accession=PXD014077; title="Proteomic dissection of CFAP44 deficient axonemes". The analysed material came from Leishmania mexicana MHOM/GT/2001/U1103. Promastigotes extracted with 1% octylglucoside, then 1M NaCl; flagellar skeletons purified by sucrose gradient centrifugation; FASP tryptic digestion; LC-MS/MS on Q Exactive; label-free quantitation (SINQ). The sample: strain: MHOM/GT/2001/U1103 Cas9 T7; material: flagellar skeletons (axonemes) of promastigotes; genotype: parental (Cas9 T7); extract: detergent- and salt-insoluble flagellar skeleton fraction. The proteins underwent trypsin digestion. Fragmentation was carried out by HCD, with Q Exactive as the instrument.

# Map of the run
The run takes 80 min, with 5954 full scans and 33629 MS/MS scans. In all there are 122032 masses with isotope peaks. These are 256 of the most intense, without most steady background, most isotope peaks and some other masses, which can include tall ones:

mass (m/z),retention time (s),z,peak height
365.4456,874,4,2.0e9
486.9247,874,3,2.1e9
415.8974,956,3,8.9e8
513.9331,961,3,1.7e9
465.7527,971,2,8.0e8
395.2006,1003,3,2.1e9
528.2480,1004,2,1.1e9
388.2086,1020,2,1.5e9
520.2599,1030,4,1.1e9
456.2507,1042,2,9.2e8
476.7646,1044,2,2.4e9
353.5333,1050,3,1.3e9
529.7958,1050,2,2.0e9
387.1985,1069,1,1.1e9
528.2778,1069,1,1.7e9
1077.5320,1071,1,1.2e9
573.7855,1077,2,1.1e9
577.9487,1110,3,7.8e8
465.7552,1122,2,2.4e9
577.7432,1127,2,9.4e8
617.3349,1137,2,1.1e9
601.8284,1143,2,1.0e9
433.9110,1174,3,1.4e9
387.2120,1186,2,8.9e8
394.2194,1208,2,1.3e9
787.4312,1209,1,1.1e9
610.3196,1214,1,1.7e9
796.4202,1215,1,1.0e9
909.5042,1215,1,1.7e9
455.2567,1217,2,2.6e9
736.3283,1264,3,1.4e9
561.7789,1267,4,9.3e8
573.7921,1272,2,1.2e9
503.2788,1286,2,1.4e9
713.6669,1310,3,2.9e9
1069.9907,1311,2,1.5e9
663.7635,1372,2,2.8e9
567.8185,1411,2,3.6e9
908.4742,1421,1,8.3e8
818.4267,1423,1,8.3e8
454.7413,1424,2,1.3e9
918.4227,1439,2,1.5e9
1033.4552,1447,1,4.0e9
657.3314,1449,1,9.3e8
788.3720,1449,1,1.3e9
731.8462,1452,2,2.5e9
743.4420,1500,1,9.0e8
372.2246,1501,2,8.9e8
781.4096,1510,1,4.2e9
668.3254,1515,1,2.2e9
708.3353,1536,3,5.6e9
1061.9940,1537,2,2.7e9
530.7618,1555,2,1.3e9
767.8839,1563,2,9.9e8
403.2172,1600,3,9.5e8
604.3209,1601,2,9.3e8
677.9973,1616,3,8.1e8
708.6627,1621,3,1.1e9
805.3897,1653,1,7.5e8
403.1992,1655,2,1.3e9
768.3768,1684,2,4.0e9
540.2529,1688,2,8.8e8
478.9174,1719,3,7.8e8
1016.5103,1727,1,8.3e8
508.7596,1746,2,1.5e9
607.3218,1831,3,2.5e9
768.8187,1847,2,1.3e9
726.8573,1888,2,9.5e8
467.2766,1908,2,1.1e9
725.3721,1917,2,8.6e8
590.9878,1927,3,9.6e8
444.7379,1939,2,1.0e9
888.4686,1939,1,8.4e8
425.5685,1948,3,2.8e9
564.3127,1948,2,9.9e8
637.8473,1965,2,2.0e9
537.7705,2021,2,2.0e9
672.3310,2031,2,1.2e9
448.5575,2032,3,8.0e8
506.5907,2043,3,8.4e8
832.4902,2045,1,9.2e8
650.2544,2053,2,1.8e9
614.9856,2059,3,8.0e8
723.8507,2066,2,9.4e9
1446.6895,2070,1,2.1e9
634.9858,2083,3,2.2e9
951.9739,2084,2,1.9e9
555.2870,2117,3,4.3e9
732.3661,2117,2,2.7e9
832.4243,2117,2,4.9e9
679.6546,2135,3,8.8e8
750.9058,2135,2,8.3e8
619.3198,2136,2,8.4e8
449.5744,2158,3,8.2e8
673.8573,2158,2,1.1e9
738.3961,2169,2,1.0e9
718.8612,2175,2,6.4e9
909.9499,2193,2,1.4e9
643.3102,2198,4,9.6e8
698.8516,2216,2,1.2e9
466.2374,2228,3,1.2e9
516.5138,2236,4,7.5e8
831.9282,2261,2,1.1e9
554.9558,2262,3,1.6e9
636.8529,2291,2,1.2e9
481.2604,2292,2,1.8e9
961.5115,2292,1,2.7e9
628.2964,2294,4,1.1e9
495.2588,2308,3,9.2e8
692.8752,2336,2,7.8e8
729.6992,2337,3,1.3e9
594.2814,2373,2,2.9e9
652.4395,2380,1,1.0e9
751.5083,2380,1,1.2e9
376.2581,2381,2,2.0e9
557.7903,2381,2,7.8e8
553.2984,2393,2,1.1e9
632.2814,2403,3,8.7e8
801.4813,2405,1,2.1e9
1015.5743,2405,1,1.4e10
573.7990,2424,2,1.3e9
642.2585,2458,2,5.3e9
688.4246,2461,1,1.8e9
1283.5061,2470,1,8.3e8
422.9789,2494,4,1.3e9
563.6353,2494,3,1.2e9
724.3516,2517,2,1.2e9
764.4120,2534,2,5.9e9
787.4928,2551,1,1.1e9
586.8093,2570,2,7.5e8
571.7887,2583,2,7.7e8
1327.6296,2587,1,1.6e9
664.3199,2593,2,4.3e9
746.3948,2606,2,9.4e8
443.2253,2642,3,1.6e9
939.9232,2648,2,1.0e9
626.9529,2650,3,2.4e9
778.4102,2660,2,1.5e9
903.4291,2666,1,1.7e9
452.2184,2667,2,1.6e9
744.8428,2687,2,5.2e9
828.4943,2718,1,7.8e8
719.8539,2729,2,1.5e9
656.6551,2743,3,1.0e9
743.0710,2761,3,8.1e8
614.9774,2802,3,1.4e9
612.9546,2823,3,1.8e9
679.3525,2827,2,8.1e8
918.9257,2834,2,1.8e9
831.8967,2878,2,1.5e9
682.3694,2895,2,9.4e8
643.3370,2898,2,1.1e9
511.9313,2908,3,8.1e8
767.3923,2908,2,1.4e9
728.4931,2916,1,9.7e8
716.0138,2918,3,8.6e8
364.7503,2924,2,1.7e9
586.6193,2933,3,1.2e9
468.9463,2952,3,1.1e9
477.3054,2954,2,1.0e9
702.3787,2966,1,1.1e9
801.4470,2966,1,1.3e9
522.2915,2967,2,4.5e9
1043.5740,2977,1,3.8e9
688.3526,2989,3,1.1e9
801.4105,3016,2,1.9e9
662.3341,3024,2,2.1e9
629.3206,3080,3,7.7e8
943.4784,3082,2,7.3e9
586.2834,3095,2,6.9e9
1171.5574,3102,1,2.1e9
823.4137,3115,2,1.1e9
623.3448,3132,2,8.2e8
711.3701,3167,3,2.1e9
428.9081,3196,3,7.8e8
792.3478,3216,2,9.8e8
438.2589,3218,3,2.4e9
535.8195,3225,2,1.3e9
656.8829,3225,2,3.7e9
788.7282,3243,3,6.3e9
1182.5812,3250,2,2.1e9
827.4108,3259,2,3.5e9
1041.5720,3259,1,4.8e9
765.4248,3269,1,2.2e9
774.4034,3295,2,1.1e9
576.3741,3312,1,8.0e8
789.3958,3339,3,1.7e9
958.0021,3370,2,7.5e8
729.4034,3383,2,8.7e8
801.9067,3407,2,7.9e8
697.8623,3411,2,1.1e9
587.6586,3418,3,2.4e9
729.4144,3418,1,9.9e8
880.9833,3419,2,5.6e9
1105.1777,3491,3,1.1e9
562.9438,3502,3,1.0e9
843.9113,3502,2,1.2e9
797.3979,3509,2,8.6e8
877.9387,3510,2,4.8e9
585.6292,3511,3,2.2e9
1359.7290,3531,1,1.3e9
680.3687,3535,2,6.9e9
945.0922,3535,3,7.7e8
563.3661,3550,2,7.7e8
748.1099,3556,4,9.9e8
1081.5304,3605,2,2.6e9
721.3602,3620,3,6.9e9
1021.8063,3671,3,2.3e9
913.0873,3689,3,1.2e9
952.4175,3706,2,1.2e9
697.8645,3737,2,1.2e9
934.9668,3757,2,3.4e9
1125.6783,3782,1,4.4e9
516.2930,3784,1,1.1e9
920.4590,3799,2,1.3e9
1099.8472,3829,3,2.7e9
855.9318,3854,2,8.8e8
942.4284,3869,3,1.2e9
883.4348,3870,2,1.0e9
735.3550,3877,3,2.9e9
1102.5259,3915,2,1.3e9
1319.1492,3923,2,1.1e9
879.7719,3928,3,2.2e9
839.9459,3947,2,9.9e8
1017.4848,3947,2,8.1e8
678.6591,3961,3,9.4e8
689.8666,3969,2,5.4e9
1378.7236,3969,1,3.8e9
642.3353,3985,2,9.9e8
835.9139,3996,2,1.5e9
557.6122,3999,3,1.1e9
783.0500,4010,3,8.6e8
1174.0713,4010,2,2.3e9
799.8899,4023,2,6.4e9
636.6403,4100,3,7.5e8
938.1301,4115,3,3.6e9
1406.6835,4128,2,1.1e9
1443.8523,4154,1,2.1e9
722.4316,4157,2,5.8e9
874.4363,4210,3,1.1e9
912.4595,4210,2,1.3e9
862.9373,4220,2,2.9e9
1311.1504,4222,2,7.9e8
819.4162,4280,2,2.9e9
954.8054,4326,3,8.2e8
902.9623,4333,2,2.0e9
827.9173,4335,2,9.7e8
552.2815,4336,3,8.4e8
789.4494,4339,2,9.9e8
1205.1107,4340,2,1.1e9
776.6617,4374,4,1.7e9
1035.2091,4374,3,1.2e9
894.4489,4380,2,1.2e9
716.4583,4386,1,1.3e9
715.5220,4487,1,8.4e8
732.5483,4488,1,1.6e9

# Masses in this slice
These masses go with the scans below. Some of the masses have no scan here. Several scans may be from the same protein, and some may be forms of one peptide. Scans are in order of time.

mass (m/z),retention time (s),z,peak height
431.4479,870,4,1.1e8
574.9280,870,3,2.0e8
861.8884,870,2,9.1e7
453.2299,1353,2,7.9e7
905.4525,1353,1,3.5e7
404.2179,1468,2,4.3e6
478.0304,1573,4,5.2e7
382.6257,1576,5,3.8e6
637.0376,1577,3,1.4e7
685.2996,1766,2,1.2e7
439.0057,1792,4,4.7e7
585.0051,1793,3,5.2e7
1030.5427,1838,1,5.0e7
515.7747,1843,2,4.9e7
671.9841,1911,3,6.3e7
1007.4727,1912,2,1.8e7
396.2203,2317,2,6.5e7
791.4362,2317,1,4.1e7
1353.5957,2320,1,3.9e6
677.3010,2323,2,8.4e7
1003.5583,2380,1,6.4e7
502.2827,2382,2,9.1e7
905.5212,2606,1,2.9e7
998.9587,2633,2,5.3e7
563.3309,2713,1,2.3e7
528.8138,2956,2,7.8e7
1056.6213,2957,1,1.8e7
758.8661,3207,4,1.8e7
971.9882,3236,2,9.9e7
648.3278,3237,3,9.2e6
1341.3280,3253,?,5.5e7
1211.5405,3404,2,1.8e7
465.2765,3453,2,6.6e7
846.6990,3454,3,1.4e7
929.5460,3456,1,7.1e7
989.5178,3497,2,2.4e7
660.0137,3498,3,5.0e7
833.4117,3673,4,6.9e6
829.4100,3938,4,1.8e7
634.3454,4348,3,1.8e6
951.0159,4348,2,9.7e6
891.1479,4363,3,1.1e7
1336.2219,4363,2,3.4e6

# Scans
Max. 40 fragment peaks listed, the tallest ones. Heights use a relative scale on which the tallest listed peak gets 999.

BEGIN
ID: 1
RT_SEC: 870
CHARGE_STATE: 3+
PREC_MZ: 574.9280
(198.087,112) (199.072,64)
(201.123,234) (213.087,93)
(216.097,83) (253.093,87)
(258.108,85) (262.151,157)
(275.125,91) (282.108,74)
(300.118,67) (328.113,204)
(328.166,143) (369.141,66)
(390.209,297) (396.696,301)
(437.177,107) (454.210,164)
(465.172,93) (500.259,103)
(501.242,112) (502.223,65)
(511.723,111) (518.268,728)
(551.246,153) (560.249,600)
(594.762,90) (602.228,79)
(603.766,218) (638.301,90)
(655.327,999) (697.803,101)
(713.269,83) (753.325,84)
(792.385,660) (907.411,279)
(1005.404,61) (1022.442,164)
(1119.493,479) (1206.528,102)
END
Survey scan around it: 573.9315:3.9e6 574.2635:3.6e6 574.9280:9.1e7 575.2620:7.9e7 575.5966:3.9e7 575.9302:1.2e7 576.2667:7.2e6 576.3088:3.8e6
Annotation:
655.327  y5
518.268  y4
792.385  y6
560.249  y9^2
1119.493  y9
396.696  y6^2
390.209  y3
907.411  y7
201.123  b2
603.766  y10^2
328.113  internal PDD
454.210  y7^2
1022.442  y8
262.151  y2
551.246  y9-H2O^2
328.166  y5^2
501.242  y4-NH3
198.087  internal QS-H2O
511.723  y8^2
500.259  y4-H2O
1206.528  y10
697.803  y12^2
465.172  internal PDDH
213.087  internal PD
275.125  internal HH
594.762  y10-H2O^2
638.301  y5-NH3
253.093  internal DH
753.325  y13-NH3^2
216.097  internal QS
602.228  internal PDDHH
282.108  internal SPD-H2O
300.118  internal SPD
1005.404  y8-NH3
First choice: SLQSTSPDDHHQQSR, probability 90%

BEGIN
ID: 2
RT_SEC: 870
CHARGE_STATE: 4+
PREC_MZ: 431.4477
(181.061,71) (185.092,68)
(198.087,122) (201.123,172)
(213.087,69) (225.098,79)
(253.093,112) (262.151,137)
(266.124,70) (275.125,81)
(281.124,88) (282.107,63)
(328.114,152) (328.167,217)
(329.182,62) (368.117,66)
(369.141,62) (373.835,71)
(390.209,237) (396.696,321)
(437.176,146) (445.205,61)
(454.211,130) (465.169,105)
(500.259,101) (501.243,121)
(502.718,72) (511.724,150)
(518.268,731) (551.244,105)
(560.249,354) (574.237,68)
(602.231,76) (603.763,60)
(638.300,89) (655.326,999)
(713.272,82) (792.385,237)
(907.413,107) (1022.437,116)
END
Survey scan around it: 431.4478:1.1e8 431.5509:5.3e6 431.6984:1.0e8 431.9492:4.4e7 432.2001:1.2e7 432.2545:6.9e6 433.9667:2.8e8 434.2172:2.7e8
Same neutral mass as scan 1, at another charge and at about the same time. Shared peaks include that scan's y6, y6^2, y7, y7^2, y8, y8^2, y9^2 and y10^2.
Annotation:
655.326  y5
518.268  y4
560.249  y9^2
396.696  y6^2
792.385  y6
390.209  y3
328.167  y5^2
201.123  b2
328.114  internal PDD
511.724  y8^2
262.151  y2
454.211  y7^2
501.243  y4-NH3
1022.437  y8
253.093  internal DH
907.413  y7
465.169  internal PDDH
551.244  y9-H2O^2
500.259  y4-H2O
638.300  y5-NH3
275.125  internal HH
225.098  internal DH-CO
602.231  internal PDDHH
502.718  y8-H2O^2
373.835  y9^3
266.124  internal HQ
213.087  internal PD
185.092  internal SP
368.117  internal DDH
329.182  b3
603.763  y10^2
First choice: SLQSTSPDDHHQQSR, probability 90%

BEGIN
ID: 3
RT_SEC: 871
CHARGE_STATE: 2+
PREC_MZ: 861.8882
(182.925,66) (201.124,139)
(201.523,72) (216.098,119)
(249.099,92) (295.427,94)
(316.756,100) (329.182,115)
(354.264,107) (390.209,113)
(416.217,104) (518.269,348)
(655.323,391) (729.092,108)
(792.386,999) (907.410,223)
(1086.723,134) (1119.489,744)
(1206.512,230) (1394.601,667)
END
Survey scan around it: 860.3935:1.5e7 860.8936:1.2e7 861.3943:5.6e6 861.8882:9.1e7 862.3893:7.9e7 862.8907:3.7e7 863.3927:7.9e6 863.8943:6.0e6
Same neutral mass as scan 2, at another charge and at about the same time. Recurring here: that scan's b2, b3, y3, y4, y5, y6 and y7.
Annotation:
792.386  y6
1119.489  y9
1394.601  y12
655.323  y5
518.269  y4
1206.512  y10
907.410  y7
201.124  b2
216.098  internal QS
329.182  b3
390.209  y3
416.217  b4
First choice: SLQSTSPDDHHQQSR, probability 90%

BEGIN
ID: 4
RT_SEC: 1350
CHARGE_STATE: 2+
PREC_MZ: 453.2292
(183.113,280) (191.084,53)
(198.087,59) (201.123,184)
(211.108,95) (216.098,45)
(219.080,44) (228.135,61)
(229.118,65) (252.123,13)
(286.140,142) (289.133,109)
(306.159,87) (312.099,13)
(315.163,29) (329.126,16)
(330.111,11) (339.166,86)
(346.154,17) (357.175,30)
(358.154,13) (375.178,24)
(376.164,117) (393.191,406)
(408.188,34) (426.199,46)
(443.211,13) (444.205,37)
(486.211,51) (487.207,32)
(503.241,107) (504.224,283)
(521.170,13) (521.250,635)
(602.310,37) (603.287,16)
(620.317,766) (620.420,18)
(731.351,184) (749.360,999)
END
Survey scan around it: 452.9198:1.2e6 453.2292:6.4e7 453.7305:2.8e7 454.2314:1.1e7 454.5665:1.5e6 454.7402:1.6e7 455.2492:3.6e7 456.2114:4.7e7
Annotation:
749.360  y6
620.317  y5
521.250  y4
393.191  y3
504.224  y4-NH3
201.123  internal VE-CO
286.140  b3
376.164  y3-NH3
289.133  y2-NH3
503.241  y4-H2O
211.108  internal VE-H2O
306.159  y2
339.166  internal EVQ-H2O
229.118  internal VE
228.135  internal VQ
198.087  internal QS-H2O
191.084  internal SM-CO
216.098  internal QS
219.080  internal SM
602.310  y5-H2O
444.205  internal EVQS
357.175  internal EVQ
315.163  internal VQS
375.178  y3-H2O
603.287  y5-NH3
252.123  y4-H2O^2
First choice: GVEVQSMR, probability 99%

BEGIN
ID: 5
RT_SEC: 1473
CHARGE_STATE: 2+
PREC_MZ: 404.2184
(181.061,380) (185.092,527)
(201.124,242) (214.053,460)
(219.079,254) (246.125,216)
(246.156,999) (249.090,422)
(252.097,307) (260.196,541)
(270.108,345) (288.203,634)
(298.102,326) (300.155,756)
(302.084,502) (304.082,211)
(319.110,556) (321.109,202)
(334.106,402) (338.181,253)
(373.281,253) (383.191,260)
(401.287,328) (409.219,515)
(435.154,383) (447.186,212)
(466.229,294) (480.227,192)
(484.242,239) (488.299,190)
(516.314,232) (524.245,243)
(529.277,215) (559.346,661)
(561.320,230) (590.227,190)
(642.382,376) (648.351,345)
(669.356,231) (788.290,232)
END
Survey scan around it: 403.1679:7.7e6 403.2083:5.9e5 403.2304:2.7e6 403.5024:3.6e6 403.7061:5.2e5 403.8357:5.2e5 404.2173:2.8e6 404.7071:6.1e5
Annotation:
559.346  y5
260.196  y2
185.092  b2-CH4SO
249.090  b2
435.154  b4
642.382  y6-CH4SO
373.281  y3
484.242  b5-CH4SO
First choice: TM(ox)ADLIK, probability 99%

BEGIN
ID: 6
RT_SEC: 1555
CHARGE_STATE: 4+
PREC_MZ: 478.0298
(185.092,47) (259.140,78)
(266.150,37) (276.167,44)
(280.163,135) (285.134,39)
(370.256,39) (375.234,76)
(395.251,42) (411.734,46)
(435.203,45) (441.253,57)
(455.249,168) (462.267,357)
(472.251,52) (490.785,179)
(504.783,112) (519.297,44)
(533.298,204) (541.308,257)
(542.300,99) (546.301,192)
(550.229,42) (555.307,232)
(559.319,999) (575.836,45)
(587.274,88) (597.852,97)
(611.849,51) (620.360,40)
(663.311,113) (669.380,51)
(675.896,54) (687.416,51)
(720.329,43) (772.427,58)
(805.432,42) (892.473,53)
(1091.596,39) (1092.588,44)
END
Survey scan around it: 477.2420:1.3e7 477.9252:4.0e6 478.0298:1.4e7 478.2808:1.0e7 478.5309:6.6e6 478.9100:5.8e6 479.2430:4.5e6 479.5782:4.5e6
Annotation:
559.319  y5
462.267  y4
541.308  y5-H2O
555.307  b10^2
546.301  b10-H2O^2
455.249  b8^2
280.163  y5^2
504.783  b9^2
259.140  y2-NH3
375.234  y3
675.896  b12^2
687.416  y6
611.849  b11^2
185.092  internal PS
411.734  b7^2
276.167  y2
1092.588  b10-NH3
395.251  b3-NH3
805.432  b7-NH3
1091.596  b10-H2O
First choice: RVRPPSESVTLKPSVTR, probability 99%

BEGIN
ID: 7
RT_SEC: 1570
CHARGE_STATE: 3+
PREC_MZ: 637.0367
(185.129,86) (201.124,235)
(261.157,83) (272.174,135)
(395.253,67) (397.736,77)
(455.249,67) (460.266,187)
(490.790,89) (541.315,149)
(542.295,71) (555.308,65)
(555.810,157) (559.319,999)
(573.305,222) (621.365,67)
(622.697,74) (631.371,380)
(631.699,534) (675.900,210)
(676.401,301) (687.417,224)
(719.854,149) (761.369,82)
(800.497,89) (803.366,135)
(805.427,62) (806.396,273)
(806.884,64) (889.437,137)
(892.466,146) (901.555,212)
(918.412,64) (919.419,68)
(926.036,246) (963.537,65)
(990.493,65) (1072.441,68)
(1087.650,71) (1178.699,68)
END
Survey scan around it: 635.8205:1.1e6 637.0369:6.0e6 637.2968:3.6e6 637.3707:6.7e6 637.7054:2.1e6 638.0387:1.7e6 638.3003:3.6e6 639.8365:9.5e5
Same neutral mass as scan 6, in a different charge state and at about the same time. Recurring here: that scan's b8^2, b10^2, b12^2, y5 and y6.
Annotation:
559.319  y5
631.371  p-NH3^3
676.401  b6-NH3
201.124  internal VT
687.417  y6
901.555  y8
675.900  b12^2
541.315  y5-H2O
892.466  b8-NH3
800.497  y7
542.295  y5-NH3
1087.650  y10
395.253  b3-NH3
455.249  b8^2
555.308  b10^2
805.427  b7-NH3
First choice: RVRPPSESVTLKPSVTR, probability 90%

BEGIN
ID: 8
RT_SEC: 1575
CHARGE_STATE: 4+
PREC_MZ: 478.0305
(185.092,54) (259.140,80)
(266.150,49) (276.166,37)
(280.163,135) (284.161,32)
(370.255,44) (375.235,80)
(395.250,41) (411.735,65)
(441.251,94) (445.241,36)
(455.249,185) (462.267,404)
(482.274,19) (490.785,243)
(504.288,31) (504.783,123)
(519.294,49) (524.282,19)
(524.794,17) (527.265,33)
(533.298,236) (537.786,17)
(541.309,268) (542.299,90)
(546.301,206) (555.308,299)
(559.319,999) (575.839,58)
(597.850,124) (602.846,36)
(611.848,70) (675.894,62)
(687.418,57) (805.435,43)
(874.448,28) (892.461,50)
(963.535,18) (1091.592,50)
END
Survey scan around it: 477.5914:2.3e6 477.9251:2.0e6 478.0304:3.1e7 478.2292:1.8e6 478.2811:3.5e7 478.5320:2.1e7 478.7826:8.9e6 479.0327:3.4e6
The same precursor as scan 6 and at about the same time. The peaks in common include that scan's b11^2, b12^2, y2, y3, y4, y5, y5^2 and y6.
Annotation:
559.319  y5
462.267  y4
555.308  b10^2
541.309  y5-H2O
546.301  b10-H2O^2
455.249  b8^2
280.163  y5^2
504.783  b9^2
542.299  y5-NH3
259.140  y2-NH3
375.235  y3
611.848  b11^2
411.735  b7^2
675.894  b12^2
687.418  y6
185.092  internal PS
892.461  b8-NH3
1091.592  b10-H2O
266.150  internal PSV-H2O
805.435  b7-NH3
395.250  b3-NH3
276.166  y2
602.846  b11-H2O^2
445.241  y4-NH3
284.161  internal PSV
First choice: RVRPPSESVTLKPSVTR, probability 99%

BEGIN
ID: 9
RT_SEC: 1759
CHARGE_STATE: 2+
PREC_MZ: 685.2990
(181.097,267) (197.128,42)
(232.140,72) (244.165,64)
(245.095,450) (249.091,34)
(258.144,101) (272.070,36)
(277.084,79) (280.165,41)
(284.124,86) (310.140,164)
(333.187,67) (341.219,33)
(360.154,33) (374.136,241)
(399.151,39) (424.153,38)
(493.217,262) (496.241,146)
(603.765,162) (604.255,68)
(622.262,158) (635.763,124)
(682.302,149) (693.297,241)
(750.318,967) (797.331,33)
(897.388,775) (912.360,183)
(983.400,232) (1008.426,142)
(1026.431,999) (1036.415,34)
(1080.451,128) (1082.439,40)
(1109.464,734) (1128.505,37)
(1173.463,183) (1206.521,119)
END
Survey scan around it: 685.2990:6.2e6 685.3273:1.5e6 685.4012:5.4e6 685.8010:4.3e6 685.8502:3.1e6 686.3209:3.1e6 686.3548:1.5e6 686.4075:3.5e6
Annotation:
1026.431  y9
750.318  y7
897.388  y8
1109.464  y10-CH4SO
245.095  internal PM(ox)
493.217  y4
374.136  internal PM(ox)E
693.297  y6
1173.463  y10
603.765  y11-CH4SO^2
622.262  y5
1008.426  y9-H2O
635.763  y11^2
1206.521  y11-CH4SO
277.084  internal M(ox)E
232.140  y2
604.255  y5-H2O
333.187  y3
197.128  b2
280.165  b3-CH4SO
424.153  internal M(ox)EF
249.091  internal M(ox)E-CO
First choice: VPM(ox)EFGAEC(cam)TGR, probability 99%

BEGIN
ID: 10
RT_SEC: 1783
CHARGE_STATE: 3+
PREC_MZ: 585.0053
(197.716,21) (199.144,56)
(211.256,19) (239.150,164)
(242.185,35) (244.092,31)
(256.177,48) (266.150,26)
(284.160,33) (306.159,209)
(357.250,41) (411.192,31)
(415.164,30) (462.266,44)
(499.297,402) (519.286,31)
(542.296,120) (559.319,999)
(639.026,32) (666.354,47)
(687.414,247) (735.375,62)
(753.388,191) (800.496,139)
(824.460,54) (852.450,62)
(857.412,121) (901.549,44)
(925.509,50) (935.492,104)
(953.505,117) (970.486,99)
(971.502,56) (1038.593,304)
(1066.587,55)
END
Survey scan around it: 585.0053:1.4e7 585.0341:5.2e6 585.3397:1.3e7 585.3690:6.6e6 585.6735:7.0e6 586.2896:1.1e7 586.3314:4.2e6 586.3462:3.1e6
Against scan 7, the neutral mass is about 156.09 Da lighter. The peaks in common include that scan's y5, y6, y7 and y8.
Annotation:
559.319  y5
1038.593  a10
687.414  y6
753.388  b7
239.150  b2-NH3
800.496  y7
542.296  y5-NH3
953.505  b9
935.492  b9-H2O
852.450  b8
735.375  b7-H2O
1066.587  b10
824.460  a8
925.509  a9
256.177  b2
666.354  b6
462.266  y4
901.549  y8
242.185  internal LK
284.160  internal PSV
266.150  internal PSV-H2O
First choice: VRPPSESVTLKPSVTR, probability 99%

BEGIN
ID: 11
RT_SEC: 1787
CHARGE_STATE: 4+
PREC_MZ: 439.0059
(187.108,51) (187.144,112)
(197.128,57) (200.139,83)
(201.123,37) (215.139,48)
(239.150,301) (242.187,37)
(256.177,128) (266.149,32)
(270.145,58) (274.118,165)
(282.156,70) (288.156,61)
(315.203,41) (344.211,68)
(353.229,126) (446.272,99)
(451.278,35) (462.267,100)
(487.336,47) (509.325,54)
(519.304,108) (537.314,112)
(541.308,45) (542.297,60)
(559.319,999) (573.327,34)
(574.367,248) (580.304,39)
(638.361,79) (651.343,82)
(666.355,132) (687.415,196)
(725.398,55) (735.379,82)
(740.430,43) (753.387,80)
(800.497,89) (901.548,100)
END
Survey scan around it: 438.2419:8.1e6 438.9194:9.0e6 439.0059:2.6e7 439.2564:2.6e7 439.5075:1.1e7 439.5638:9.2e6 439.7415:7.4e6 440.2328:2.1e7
Same neutral mass as scan 10, in a different charge state and at about the same time. Shared peaks include that scan's b2, b6, b7, y4, y5, y6, y7 and y8.
Annotation:
559.319  y5
239.150  b2-NH3
687.415  y6
666.355  b6
256.177  b2
353.229  b3
187.144  internal TL-CO
537.314  b5
519.304  b5-H2O
462.267  y4
901.548  y8
800.497  y7
735.379  b7-H2O
753.387  b7
638.361  a6
344.211  y6^2
288.156  internal SVT
542.297  y5-NH3
270.145  internal SVT-H2O
197.128  internal TL-H2O
725.398  a7
187.108  internal SV
215.139  internal TL
541.308  y5-H2O
242.187  internal LK
201.123  internal VT
451.278  y8^2
First choice: VRPPSESVTLKPSVTR, probability 99%

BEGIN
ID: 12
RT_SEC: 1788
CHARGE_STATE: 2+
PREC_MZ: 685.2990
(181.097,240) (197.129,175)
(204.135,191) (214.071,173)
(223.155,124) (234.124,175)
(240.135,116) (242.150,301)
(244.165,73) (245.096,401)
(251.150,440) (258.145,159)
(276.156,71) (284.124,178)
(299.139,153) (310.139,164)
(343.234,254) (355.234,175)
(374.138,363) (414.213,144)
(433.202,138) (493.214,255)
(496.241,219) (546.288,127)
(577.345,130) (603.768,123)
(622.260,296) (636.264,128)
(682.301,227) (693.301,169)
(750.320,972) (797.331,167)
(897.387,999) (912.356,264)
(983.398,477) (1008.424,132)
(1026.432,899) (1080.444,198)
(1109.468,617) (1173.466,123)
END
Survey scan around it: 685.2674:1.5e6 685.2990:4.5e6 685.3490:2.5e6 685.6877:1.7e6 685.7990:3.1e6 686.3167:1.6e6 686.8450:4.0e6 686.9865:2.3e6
The same precursor as scan 9 and at about the same time. Shared peaks include that scan's b2, y4, y5, y6, y7, y8, y9 and y10.
Annotation:
897.387  y8
750.320  y7
1026.432  y9
1109.468  y10-CH4SO
374.138  internal PM(ox)E
622.260  y5
493.214  y4
197.129  b2
693.301  y6
1008.424  y9-H2O
1173.466  y10
First choice: VPM(ox)EFGAEC(cam)TGR, probability 99%

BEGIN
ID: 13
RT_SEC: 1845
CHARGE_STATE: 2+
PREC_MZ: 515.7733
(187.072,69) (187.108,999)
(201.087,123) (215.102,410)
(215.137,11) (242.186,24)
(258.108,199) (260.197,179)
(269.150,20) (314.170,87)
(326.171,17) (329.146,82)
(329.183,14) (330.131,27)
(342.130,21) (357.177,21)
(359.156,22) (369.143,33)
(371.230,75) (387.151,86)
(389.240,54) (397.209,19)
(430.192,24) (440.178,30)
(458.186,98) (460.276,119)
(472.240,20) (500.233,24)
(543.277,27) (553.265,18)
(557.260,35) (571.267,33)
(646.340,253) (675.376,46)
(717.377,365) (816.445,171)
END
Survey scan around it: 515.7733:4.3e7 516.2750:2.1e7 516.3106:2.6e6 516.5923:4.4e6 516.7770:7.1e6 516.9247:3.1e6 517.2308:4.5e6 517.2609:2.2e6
Annotation:
187.108  a2
215.102  b2
717.377  y7
646.340  y6
258.108  internal AGE
260.197  y2
816.445  y8
201.087  internal EA
460.276  y4
314.170  b3
387.151  internal GEAE
329.146  internal AGEA
371.230  y3-H2O
187.072  internal GE
389.240  y3
571.267  b6
330.131  internal EAE
543.277  a6
242.186  y2-H2O
357.177  internal VAGE
553.265  b6-H2O
First choice: DVVAGEAELK, probability 99%

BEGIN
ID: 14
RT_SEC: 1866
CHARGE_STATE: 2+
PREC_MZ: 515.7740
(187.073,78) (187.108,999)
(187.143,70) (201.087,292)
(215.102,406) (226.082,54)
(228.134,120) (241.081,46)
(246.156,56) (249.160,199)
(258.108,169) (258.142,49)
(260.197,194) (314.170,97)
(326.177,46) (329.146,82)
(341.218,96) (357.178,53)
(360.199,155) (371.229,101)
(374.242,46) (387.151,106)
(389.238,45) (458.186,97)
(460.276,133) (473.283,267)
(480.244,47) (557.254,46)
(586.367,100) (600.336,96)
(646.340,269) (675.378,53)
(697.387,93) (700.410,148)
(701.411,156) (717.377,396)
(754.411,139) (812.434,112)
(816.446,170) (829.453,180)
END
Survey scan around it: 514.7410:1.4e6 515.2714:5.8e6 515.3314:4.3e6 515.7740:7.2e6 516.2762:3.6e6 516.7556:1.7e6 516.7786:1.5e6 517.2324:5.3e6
The same precursor as scan 13 and at about the same time. The peaks in common include that scan's b2, b3, y2, y3, y4, y6, y7 and y8.
Annotation:
187.108  a2
215.102  b2
717.377  y7
201.087  internal EA
646.340  y6
260.197  y2
816.446  y8
258.108  internal AGE
460.276  y4
228.134  internal VAG
387.151  internal GEAE
371.229  y3-H2O
314.170  b3
329.146  internal AGEA
187.073  internal GE
357.178  internal VAGE
389.238  y3
First choice: DVVAGEAELK, probability 99%

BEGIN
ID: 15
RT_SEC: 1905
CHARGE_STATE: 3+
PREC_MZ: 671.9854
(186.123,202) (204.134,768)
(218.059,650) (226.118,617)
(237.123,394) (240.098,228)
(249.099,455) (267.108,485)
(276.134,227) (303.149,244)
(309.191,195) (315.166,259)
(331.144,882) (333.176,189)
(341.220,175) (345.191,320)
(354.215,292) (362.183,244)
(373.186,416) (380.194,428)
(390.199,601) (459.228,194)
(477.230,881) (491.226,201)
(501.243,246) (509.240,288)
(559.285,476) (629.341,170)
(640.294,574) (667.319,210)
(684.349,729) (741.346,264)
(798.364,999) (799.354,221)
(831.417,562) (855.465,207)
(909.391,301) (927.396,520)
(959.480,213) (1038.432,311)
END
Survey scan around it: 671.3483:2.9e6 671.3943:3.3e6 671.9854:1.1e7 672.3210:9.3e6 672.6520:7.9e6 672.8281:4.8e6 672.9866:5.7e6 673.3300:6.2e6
Annotation:
798.364  y8
331.144  b3
477.230  y5
204.134  y2
684.349  b7
218.059  b2
226.118  internal PGA
390.199  y4
640.294  y6
831.417  b8
927.396  y9
373.186  internal PGAF
1038.432  y10-NH3
909.391  y9-H2O
354.215  internal KPGA
741.346  y7
315.166  y3-H2O
501.243  internal PGAFQ
303.149  a3
276.134  internal FQ
959.480  b9
667.319  b7-NH3
186.123  y2-H2O
333.176  y3
First choice: C(cam)GLKPGAFQQEGTYSGEGK, probability 99%

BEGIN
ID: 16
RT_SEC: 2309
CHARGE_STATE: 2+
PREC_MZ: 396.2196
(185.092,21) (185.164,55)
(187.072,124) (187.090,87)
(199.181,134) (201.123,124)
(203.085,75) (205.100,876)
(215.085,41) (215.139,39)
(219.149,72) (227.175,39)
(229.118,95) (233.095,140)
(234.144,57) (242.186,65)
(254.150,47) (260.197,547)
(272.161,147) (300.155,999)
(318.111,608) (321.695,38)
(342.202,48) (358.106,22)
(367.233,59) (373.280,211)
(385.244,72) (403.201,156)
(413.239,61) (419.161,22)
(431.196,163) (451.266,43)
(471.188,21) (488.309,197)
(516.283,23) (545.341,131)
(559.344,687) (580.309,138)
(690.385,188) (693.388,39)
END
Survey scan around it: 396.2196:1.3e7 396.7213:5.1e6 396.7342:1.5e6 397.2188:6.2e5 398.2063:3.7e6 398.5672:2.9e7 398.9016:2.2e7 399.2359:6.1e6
Compared with scan 5, this peptide measures about 16.00 Da lighter. Shared peaks include scan 5's y2, y3 and y5. Shifted by that mass: scan 5's b2 to 233.095, b4 to 419.161.
Annotation:
300.155  internal ADL
205.100  a2
559.344  y5
318.111  internal MAD
260.197  y2
373.280  y3
488.309  y4
690.385  y6
431.196  internal MADL
233.095  b2
199.181  internal LI-CO
187.072  internal AD
201.123  internal DL-CO
229.118  internal DL
203.085  internal MA
242.186  y2-H2O
413.239  internal ADLI
342.202  internal DLI
215.085  b2-H2O
227.175  internal LI
419.161  b4
First choice: TMADLIK, probability 99%

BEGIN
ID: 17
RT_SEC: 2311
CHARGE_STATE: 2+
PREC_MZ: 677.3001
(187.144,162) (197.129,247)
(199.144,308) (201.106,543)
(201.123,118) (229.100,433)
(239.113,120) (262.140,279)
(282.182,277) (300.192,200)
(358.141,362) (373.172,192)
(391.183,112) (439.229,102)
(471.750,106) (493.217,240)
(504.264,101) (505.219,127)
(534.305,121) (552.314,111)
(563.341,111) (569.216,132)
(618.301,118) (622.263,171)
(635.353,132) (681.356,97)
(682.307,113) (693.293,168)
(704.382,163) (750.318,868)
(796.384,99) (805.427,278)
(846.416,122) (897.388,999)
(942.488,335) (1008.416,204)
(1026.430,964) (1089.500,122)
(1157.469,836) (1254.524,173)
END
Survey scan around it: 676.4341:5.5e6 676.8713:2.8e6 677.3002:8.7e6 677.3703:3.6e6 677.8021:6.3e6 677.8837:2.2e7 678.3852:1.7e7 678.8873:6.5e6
Compared with scan 9, the neutral mass is about 16.00 Da lighter. The peaks in common include that scan's b2, y4, y5, y6, y7, y8 and y9. Shifted by that mass: scan 9's y10 to 1157.469.
Annotation:
897.388  y8
1026.430  y9
750.318  y7
1157.469  y10
201.106  internal PM-CO
229.100  internal PM
358.141  internal PME
197.129  b2
493.217  y4
1008.416  y9-H2O
1254.524  y11
622.263  y5
693.293  y6
First choice: VPMEFGAEC(cam)TGR, probability 99%

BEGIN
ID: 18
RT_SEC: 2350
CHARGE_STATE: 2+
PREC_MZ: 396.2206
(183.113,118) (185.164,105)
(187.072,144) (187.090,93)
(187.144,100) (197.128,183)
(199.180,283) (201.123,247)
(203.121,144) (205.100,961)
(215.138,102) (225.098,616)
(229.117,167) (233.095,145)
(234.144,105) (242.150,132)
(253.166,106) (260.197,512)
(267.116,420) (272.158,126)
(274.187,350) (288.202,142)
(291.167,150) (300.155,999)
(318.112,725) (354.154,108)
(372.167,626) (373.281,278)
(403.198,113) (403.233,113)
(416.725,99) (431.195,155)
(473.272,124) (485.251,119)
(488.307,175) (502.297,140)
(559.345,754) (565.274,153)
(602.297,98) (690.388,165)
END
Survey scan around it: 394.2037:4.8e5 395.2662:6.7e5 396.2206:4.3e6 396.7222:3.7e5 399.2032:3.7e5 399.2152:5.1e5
Same precursor as scan 16. The peaks in common include that scan's b2, y2, y3, y4, y5 and y6.
Annotation:
300.155  internal ADL
205.100  a2
559.345  y5
318.112  internal MAD
260.197  y2
373.281  y3
488.307  y4
690.388  y6
431.195  internal MADL
233.095  b2
First choice: TMADLIK, probability 99%
Looks chimeric with: SHFIPTVEVR, 3+, precursor 395.55. Ions: b2 225.098, y2 274.187, b3 372.167, y3 403.233, b4 485.251, y4 502.297

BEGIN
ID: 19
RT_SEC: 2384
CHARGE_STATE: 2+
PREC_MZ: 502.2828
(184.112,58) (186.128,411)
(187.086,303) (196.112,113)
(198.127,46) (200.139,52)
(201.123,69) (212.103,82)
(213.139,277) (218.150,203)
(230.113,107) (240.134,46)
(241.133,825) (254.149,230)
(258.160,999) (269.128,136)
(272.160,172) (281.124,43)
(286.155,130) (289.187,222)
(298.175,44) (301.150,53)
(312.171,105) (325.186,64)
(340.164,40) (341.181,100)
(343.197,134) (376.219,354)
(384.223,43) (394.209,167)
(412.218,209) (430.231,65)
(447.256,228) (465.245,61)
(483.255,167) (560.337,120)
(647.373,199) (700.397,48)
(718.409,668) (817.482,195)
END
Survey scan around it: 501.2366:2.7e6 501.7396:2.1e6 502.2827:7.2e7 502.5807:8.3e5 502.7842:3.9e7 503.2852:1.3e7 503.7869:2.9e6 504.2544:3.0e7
Annotation:
258.160  a2
718.409  y8
376.219  y4
447.256  y5
289.187  y3
218.150  y2
647.373  y7
817.482  y9
272.160  y3-NH3
343.197  internal ASLA
286.155  b2
560.337  y6
230.113  internal ASA
212.103  internal ASA-H2O
201.123  y2-NH3
430.231  y5-NH3
301.150  internal ASAA
200.139  y2-H2O
700.397  y8-H2O
First choice: WVASLASAAK, probability 99%

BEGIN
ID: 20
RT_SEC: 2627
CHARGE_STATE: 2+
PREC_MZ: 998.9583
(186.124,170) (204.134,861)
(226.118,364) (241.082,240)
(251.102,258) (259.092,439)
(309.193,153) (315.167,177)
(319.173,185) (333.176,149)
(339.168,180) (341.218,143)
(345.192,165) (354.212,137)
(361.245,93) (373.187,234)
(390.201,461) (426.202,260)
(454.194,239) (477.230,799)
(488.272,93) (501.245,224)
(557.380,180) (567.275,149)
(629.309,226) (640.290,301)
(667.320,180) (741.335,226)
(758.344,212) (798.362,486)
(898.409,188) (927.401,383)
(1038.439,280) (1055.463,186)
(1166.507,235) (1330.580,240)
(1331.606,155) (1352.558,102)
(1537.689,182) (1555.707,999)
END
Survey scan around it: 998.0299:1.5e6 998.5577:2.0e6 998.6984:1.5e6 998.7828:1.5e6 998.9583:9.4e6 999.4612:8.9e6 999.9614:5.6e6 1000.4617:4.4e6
Relative to scan 15, the neutral mass is about 17.03 Da lighter. Recurring here: that scan's y2, y3, y4, y5, y6, y7, y8 and y9. Shifted by that mass: scan 15's b7 to 667.320.
Annotation:
1555.707  y15
204.134  y2
477.230  y5
798.362  y8
390.201  y4
927.401  y9
226.118  internal PGA
640.290  y6
1038.439  y10-NH3
251.102  internal YS
1330.580  y12
1166.507  y11-NH3
373.187  internal PGAF
741.335  y7
501.245  internal PGAFQ
1055.463  y10
1537.689  y15-H2O
667.320  b7
315.167  y3-H2O
186.124  y2-H2O
333.176  y3
354.212  internal KPGA
First choice: C(pyrocam)GLKPGAFQQEGTYSGEGK, probability 70%

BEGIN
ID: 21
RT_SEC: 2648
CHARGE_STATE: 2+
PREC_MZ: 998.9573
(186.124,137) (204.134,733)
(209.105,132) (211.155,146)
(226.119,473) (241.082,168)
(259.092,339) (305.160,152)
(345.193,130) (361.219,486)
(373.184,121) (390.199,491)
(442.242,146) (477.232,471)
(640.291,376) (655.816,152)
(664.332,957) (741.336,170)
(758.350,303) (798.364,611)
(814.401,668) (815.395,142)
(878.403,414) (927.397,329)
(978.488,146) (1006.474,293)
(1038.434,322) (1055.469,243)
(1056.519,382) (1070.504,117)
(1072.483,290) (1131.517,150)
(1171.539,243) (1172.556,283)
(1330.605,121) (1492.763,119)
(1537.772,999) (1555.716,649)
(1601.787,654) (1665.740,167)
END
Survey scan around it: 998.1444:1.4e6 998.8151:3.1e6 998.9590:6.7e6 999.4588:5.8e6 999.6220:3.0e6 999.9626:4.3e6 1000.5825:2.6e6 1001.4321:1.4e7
Relative to scan 15, the neutral mass is about 17.03 Da lighter. Recurring here: scan 15's y2, y4, y5, y6, y7, y8 and y9. Moved by the same mass: scan 15's b8 to 814.401.
Annotation:
204.134  y2
814.401  b8
1555.716  y15
798.364  y8
390.199  y4
226.119  internal PGA
477.232  y5
640.291  y6
927.397  y9
1038.434  y10-NH3
1055.469  y10
741.336  y7
186.124  y2-H2O
373.184  internal PGAF
1330.605  y12
1070.504  b10
First choice: C(pyrocam)GLKPGAFQQEGTYSGEGK, probability 70%

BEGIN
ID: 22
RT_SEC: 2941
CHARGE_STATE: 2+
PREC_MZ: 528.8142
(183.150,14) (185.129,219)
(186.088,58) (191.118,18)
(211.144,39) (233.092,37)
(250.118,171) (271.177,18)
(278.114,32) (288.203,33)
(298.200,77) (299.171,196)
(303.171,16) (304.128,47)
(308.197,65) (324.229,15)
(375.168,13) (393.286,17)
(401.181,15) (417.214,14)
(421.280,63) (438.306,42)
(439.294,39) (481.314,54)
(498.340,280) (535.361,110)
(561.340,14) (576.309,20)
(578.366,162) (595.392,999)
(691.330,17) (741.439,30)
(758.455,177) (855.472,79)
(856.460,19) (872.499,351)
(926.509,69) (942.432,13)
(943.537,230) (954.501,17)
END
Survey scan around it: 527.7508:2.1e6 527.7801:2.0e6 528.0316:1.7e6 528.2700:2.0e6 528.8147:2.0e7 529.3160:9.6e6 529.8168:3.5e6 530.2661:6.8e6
Annotation:
595.392  y5
872.499  y7
498.340  y4
943.537  y8
185.129  b2
299.171  b3
758.455  y6
250.118  internal NY-CO
578.366  y5-NH3
855.472  y7-NH3
298.200  y5^2
926.509  y8-NH3
308.197  internal PPL
421.280  internal PPLL
186.088  internal AN
481.314  y4-NH3
211.144  internal PL
288.203  y2
278.114  internal NY
271.177  a3
324.229  internal PLL
183.150  internal PL-CO
375.168  internal NYP
First choice: IANYPPLLR, probability 99%

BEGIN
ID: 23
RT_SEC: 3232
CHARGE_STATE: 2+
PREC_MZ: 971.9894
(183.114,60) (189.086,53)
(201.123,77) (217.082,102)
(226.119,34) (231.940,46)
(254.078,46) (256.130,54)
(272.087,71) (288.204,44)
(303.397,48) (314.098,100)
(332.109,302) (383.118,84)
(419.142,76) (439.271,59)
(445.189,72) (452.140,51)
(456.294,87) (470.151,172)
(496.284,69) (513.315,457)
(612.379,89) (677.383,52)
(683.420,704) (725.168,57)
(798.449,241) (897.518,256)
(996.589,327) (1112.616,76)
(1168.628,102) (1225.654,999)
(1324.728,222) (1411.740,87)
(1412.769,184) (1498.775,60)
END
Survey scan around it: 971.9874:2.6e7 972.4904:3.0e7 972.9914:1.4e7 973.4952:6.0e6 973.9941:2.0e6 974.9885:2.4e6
Annotation:
1225.654  y13
683.420  y7
513.315  y5
996.589  y10
332.109  internal SED
897.518  y9
798.449  y8
1324.728  y14
217.082  internal SE
1168.628  y12
314.098  internal SED-H2O
612.379  y6
456.294  y4
1411.740  y15
201.123  b2
419.142  internal SEDS
445.189  b4
496.284  y5-NH3
183.114  b2-H2O
1498.775  y16
439.271  y4-NH3
189.086  internal SE-CO
288.204  y2
226.119  internal GPA
First choice: ISEDSSVGGDVVDAVGPALR, probability 99%

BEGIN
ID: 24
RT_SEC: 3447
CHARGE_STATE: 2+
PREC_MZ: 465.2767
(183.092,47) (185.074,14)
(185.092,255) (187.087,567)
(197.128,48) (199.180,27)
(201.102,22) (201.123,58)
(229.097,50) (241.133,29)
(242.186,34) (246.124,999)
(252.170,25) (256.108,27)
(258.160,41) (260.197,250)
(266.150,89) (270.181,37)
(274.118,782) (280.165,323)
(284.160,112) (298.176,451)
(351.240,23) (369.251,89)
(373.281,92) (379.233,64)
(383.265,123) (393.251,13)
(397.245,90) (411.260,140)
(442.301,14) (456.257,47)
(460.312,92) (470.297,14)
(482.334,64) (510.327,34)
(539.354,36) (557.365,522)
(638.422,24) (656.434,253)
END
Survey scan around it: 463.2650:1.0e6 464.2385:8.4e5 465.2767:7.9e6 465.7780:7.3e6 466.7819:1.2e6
Annotation:
246.124  a2
274.118  b2
557.365  y5
298.176  internal PSI
280.165  internal PSI-H2O
185.092  internal PS
656.434  y6
260.197  y2
411.260  internal PSIL
284.160  internal VPS
373.281  y3
460.312  y4
397.245  internal VPSI
266.150  internal VPS-H2O
201.123  internal SI
197.128  internal VP
270.181  y5-H2O^2
539.354  y5-H2O
242.186  y2-H2O
256.108  b2-H2O
638.422  y6-H2O
442.301  y4-H2O
First choice: SWVPSILK, probability 99%

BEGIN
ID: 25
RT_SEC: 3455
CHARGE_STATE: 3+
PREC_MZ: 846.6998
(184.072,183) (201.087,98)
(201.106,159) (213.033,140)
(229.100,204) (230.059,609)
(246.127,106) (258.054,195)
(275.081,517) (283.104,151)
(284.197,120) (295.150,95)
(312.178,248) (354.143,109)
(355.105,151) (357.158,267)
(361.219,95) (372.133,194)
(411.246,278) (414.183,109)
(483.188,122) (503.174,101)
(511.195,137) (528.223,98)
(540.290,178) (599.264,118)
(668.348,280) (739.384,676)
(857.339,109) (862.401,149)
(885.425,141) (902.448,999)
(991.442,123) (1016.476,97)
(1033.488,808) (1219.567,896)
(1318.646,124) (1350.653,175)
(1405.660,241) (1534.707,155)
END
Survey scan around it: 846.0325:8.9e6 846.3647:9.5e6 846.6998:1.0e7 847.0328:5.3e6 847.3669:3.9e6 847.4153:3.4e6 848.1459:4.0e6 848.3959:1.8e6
Annotation:
902.448  y7
1219.567  y9
1033.488  y8
739.384  y6
275.081  b2
668.348  y5
411.246  y3
357.158  internal PMQ
312.178  y2
1405.660  y11
229.100  internal PM
258.054  b2-NH3
372.133  b3
540.290  y4
201.106  internal PM-CO
1534.707  y12
355.105  b3-NH3
885.425  y7-NH3
1318.646  y10
599.264  internal PMQGNA
414.183  internal PMQG
503.174  b4
201.087  internal AE
528.223  internal PMQGN
295.150  y2-NH3
First choice: C(cam)NPMQGNAEESVWMYAQEVHR selected as M+2, probability 95%

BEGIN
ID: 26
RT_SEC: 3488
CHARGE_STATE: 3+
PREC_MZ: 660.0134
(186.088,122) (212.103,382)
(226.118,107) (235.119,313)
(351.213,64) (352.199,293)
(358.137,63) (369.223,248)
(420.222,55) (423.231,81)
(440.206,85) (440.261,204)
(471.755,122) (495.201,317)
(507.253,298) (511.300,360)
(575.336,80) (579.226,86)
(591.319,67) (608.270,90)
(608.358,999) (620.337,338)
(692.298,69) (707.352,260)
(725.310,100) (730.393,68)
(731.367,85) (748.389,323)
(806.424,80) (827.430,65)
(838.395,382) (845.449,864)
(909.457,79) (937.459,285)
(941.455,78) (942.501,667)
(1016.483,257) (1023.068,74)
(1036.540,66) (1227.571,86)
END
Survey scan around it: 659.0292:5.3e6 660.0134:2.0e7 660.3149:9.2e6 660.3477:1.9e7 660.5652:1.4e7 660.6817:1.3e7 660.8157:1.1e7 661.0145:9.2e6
Annotation:
845.449  y8
942.501  y9
838.395  b7
620.337  y6
748.389  y7
495.201  internal PHME
235.119  internal PH
507.253  y5
937.459  b8
707.352  internal PHMELV
471.755  y9^2
226.118  internal PQ
725.310  b6
731.367  y7-NH3
423.231  y8^2
730.393  y7-H2O
1036.540  b9
827.430  y8-H2O
420.222  y4
First choice: MVPHMELVVPPQLSGSTR, probability 99%

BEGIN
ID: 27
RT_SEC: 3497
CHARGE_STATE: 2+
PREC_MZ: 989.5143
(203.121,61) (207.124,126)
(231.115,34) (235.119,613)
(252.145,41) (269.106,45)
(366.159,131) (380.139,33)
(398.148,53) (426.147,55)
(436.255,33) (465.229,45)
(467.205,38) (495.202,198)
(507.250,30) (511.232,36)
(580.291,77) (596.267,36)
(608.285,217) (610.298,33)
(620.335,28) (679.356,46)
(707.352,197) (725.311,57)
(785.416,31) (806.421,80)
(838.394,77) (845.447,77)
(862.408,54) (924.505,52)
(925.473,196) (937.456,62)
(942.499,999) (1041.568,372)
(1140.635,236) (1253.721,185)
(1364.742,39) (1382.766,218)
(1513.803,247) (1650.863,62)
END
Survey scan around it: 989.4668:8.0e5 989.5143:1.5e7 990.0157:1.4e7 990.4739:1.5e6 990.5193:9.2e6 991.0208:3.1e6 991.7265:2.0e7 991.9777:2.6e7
Same neutral mass as scan 26, in a different charge state and at about the same time. Shared peaks include scan 26's b6, b7, b8, y5, y6, y8 and y9.
Annotation:
942.499  y9
235.119  internal PH
1041.568  y10
1513.803  y14
1140.635  y11
1382.766  y13
608.285  internal PHMEL
495.202  internal PHME
707.352  internal PHMELV
925.473  y9-NH3
1253.721  y12
366.159  internal PHM
207.124  internal PH-CO
838.394  b7
845.447  y8
937.456  b8
1650.863  y15
203.121  a2
725.311  b6
398.148  internal HME
465.229  b4
269.106  internal HM
1364.742  y13-H2O
596.267  b5
511.232  internal HMEL
231.115  b2
436.255  internal PPQL
380.139  internal HME-H2O
507.250  y5
620.335  y6
First choice: MVPHMELVVPPQLSGSTR, probability 99%

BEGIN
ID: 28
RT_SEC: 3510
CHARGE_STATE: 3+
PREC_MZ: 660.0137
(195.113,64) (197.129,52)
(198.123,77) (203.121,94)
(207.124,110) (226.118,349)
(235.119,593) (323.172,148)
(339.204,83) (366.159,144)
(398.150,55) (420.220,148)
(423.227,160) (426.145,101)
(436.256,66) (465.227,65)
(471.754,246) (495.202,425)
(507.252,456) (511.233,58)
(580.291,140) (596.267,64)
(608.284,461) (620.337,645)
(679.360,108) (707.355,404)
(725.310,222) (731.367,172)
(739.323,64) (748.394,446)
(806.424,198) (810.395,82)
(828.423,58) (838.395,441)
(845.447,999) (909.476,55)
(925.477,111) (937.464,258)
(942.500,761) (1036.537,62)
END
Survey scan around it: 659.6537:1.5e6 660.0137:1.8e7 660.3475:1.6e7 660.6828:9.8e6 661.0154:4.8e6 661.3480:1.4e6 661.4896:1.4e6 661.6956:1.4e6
Same precursor as scan 26 and at about the same time. Recurring here: scan 26's y4, y5, y6, y7, y8, y8^2, y9 and y9^2.
Annotation:
845.447  y8
942.500  y9
620.337  y6
235.119  internal PH
608.284  internal PHMEL
507.252  y5
748.394  y7
838.395  b7
495.202  internal PHME
707.355  internal PHMELV
226.118  internal PQ
937.464  b8
471.754  y9^2
725.310  b6
731.367  y7-NH3
423.227  y8^2
323.172  internal PPQ
420.220  y4
366.159  internal PHM
925.477  y9-NH3
207.124  internal PH-CO
203.121  a2
339.204  internal PQL
810.395  a7
198.123  internal PQ-CO
436.256  internal PPQL
465.227  b4
195.113  internal PP
596.267  b5
1036.537  b9
511.233  internal HMEL
828.423  y8-NH3
398.150  internal HME
197.129  internal VP
First choice: MVPHMELVVPPQLSGSTR, probability 99%

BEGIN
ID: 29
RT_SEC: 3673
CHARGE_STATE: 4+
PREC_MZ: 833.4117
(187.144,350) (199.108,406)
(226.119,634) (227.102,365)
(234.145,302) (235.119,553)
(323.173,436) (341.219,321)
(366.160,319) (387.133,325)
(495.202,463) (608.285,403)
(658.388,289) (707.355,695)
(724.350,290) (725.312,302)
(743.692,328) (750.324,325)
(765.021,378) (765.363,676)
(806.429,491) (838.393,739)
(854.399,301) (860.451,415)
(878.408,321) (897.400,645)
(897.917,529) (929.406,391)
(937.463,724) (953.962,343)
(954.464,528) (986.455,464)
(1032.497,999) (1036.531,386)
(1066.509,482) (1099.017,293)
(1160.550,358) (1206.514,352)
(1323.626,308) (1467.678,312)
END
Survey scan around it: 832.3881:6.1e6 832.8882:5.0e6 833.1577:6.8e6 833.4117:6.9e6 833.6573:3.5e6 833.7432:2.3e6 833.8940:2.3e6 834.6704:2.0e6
Annotation:
838.393  b7
937.463  b8
707.355  internal PHMELV
897.400  y8
1066.509  y29^3
495.202  internal PHME
323.173  internal PPQ
608.285  internal PHMEL
929.406  y17^2
1036.531  b9
765.021  y21^3
1206.514  y11-CH4SO
750.324  y7
366.160  internal PHM
725.312  b6
First choice: MVPHMELVVPPQLSGSTRVPM(ox)EFGAEC(cam)TGR selected as M+2, probability 85%; else MVPHMELVVPPQ(deam)LSGSTRVPM(ox)EFGAEC(cam)TGR selected as M+1, probability 5%
Either deamidation, or the instrument picked a heavier isotope.

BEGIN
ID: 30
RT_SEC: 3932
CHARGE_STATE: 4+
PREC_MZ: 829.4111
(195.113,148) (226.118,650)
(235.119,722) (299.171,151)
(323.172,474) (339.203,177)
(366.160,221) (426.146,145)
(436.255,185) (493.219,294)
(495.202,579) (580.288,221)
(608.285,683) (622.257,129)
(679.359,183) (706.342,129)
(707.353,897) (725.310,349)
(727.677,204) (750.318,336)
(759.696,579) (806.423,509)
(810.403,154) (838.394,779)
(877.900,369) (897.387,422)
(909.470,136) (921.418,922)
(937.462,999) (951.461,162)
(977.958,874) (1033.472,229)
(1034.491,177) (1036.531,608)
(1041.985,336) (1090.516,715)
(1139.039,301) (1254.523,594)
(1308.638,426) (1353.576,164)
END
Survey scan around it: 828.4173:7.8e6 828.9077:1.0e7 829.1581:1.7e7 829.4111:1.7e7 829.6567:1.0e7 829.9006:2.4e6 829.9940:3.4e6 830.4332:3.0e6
Annotation:
937.462  b8
921.418  y17^2
707.353  internal PHMELV
977.958  y18^2
838.394  b7
235.119  internal PH
1090.516  y20^2
608.285  internal PHMEL
226.118  internal PQ
1036.531  b9
1254.523  y11
495.202  internal PHME
759.696  y21^3
323.172  internal PPQ
897.387  y8
877.900  y16^2
725.310  b6
750.318  y7
1041.985  y19^2
1139.039  y21^2
493.219  y4
1033.472  y19-NH3^2
366.160  internal PHM
436.255  internal PPQL
339.203  internal PQL
810.403  a7
195.113  internal PP
909.470  a8
622.257  y5
First choice: MVPHMELVVPPQLSGSTRVPMEFGAEC(cam)TGR selected as M+2, probability 99%

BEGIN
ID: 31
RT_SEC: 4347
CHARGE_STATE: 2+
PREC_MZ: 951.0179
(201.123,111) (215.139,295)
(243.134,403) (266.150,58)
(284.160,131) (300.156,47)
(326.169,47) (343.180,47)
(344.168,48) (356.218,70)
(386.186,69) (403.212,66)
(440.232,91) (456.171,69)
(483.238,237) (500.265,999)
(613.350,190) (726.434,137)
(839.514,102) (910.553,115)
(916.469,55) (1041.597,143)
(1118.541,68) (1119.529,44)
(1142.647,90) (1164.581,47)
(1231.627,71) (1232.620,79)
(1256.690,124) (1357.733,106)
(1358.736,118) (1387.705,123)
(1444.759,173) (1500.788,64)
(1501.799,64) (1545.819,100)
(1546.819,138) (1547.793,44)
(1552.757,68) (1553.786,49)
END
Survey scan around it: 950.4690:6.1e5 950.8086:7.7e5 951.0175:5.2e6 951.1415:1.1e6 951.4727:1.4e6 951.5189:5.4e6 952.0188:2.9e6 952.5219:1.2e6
Annotation:
500.265  y4
243.134  b2
215.139  a2
483.238  y4-NH3
613.350  y5
1444.759  y13
1041.597  y9
1546.819  y14 isotope
726.434  y6
1256.690  y11
1358.736  y12 isotope
910.553  y8
1357.733  y12
839.514  y7
1545.819  y14
1142.647  y10
356.218  b3
386.186  y3-NH3
403.212  y3
First choice: LELTSTNTMALLLPPMR, probability 99%

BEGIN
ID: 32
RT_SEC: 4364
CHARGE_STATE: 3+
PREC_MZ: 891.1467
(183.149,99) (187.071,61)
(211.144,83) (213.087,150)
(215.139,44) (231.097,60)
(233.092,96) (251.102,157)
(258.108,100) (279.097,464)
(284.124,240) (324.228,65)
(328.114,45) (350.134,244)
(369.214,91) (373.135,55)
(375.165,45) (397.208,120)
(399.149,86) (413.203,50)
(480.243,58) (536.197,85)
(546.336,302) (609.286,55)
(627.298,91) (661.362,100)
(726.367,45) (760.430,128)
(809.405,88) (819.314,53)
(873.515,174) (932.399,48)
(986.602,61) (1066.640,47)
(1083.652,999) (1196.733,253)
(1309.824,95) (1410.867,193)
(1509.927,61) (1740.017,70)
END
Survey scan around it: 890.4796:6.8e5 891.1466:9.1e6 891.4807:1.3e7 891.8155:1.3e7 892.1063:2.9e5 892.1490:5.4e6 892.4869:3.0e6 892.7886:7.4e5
Annotation:
1083.652  y10
279.097  b2
546.336  y5
1196.733  y11
350.134  b3
284.124  internal ADP
1410.867  y13
873.515  y8
251.102  a2
213.087  internal DP
760.430  y7
397.208  internal PDAI
258.108  internal DAA
661.362  y6
183.149  internal LP-CO
1309.824  y12
627.298  internal PDAITE
399.149  internal ADPD
536.197  b5
211.144  internal LP
1740.017  y16
324.228  internal ILP
187.071  internal DA
986.602  y9
1509.927  y14
231.097  internal TE
373.135  internal DAAD
819.314  b8
932.399  b9
328.114  internal DPD
215.139  internal IT
First choice: YDAADPDAITEVTILPILVDSVGKR, probability 99%

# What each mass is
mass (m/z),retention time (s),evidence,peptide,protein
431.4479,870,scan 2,SLQSTSPDDHHQQSR,Phosphatidylinositol 4-phosphate 5-kinase (E9AKL5)
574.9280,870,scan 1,SLQSTSPDDHHQQSR,Phosphatidylinositol 4-phosphate 5-kinase (E9AKL5)
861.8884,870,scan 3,SLQSTSPDDHHQQSR,Phosphatidylinositol 4-phosphate 5-kinase (E9AKL5)
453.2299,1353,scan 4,GVEVQSMR,Phosphatidylinositol 4-phosphate 5-kinase (E9AKL5)
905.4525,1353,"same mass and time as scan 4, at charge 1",GVEVQSMR,Phosphatidylinositol 4-phosphate 5-kinase (E9AKL5)
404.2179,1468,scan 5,TM(ox)ADLIK,Phosphatidylinositol 4-phosphate 5-kinase (E9AKL5)
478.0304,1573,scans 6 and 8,RVRPPSESVTLKPSVTR,Phosphatidylinositol 4-phosphate 5-kinase (E9AKL5)
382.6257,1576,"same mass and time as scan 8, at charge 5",RVRPPSESVTLKPSVTR,Phosphatidylinositol 4-phosphate 5-kinase (E9AKL5)
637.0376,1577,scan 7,RVRPPSESVTLKPSVTR,Phosphatidylinositol 4-phosphate 5-kinase (E9AKL5)
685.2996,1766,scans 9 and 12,VPM(ox)EFGAEC(cam)TGR,Phosphatidylinositol 4-phosphate 5-kinase (E9AKL5)
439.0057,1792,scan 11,VRPPSESVTLKPSVTR,Phosphatidylinositol 4-phosphate 5-kinase (E9AKL5)
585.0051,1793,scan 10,VRPPSESVTLKPSVTR,Phosphatidylinositol 4-phosphate 5-kinase (E9AKL5)
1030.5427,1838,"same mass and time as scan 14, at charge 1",DVVAGEAELK,Phosphatidylinositol 4-phosphate 5-kinase (E9AKL5)
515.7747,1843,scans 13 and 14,DVVAGEAELK,Phosphatidylinositol 4-phosphate 5-kinase (E9AKL5)
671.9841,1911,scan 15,C(cam)GLKPGAFQQEGTYSGEGK,Phosphatidylinositol 4-phosphate 5-kinase (E9AKL5)
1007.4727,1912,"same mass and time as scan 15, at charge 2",C(cam)GLKPGAFQQEGTYSGEGK,Phosphatidylinositol 4-phosphate 5-kinase (E9AKL5)
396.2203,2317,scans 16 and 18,TMADLIK,Phosphatidylinositol 4-phosphate 5-kinase (E9AKL5)
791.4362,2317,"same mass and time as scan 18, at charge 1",TMADLIK,Phosphatidylinositol 4-phosphate 5-kinase (E9AKL5)
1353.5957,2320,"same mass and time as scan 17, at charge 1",VPMEFGAEC(cam)TGR,Phosphatidylinositol 4-phosphate 5-kinase (E9AKL5)
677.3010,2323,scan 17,VPMEFGAEC(cam)TGR,Phosphatidylinositol 4-phosphate 5-kinase (E9AKL5)
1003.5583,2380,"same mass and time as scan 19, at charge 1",WVASLASAAK,Phosphatidylinositol 4-phosphate 5-kinase (E9AKL5)
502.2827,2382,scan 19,WVASLASAAK,Phosphatidylinositol 4-phosphate 5-kinase (E9AKL5)
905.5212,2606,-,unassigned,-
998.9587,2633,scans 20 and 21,C(pyrocam)GLKPGAFQQEGTYSGEGK (uncertain),"Phosphatidylinositol 4-phosphate 5-kinase (E9AKL5), if the peptide is right"
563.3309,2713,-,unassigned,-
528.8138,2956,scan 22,IANYPPLLR,Phosphatidylinositol 4-phosphate 5-kinase (E9AKL5)
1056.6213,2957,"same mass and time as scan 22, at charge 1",IANYPPLLR,Phosphatidylinositol 4-phosphate 5-kinase (E9AKL5)
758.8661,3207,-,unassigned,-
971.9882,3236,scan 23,ISEDSSVGGDVVDAVGPALR,Phosphatidylinositol 4-phosphate 5-kinase (E9AKL5)
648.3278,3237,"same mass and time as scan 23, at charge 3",ISEDSSVGGDVVDAVGPALR,Phosphatidylinositol 4-phosphate 5-kinase (E9AKL5)
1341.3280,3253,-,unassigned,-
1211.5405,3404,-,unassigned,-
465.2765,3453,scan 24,SWVPSILK,Phosphatidylinositol 4-phosphate 5-kinase (E9AKL5)
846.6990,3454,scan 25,C(cam)NPMQGNAEESVWMYAQEVHR selected as M+2,Phosphatidylinositol 4-phosphate 5-kinase (E9AKL5)
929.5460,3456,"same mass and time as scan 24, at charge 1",SWVPSILK,Phosphatidylinositol 4-phosphate 5-kinase (E9AKL5)
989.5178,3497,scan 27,MVPHMELVVPPQLSGSTR,Phosphatidylinositol 4-phosphate 5-kinase (E9AKL5)
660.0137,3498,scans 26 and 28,MVPHMELVVPPQLSGSTR,Phosphatidylinositol 4-phosphate 5-kinase (E9AKL5)
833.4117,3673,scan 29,MVPHMELVVPPQLSGSTRVPM(ox)EFGAEC(cam)TGR selected as M+2,Phosphatidylinositol 4-phosphate 5-kinase (E9AKL5)
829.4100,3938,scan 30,MVPHMELVVPPQLSGSTRVPMEFGAEC(cam)TGR selected as M+2,Phosphatidylinositol 4-phosphate 5-kinase (E9AKL5)
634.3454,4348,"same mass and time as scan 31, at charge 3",LELTSTNTMALLLPPMR,Phosphatidylinositol 4-phosphate 5-kinase (E9AKL5)
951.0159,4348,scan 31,LELTSTNTMALLLPPMR,Phosphatidylinositol 4-phosphate 5-kinase (E9AKL5)
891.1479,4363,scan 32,YDAADPDAITEVTILPILVDSVGKR,Phosphatidylinositol 4-phosphate 5-kinase (E9AKL5)
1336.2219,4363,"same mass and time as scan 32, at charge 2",YDAADPDAITEVTILPILVDSVGKR,Phosphatidylinositol 4-phosphate 5-kinase (E9AKL5)

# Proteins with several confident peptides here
- Scans 1, 2, 3, 4, 5, 6, 7, 8, 9, 10, 11, 12, 13, 14, 15, 16, 17, 18, 19, 22, 23, 24, 25, 26, 27, 28, 29, 30, 31 and 32: 17 peptides of Phosphatidylinositol 4-phosphate 5-kinase (LMXM_05_1080, E9AKL5). These scans cover residues 382-408, 413-478, 484-532, 551-565 and 571-628 of its 726 residues. Scans 20 and 21 may belong here too.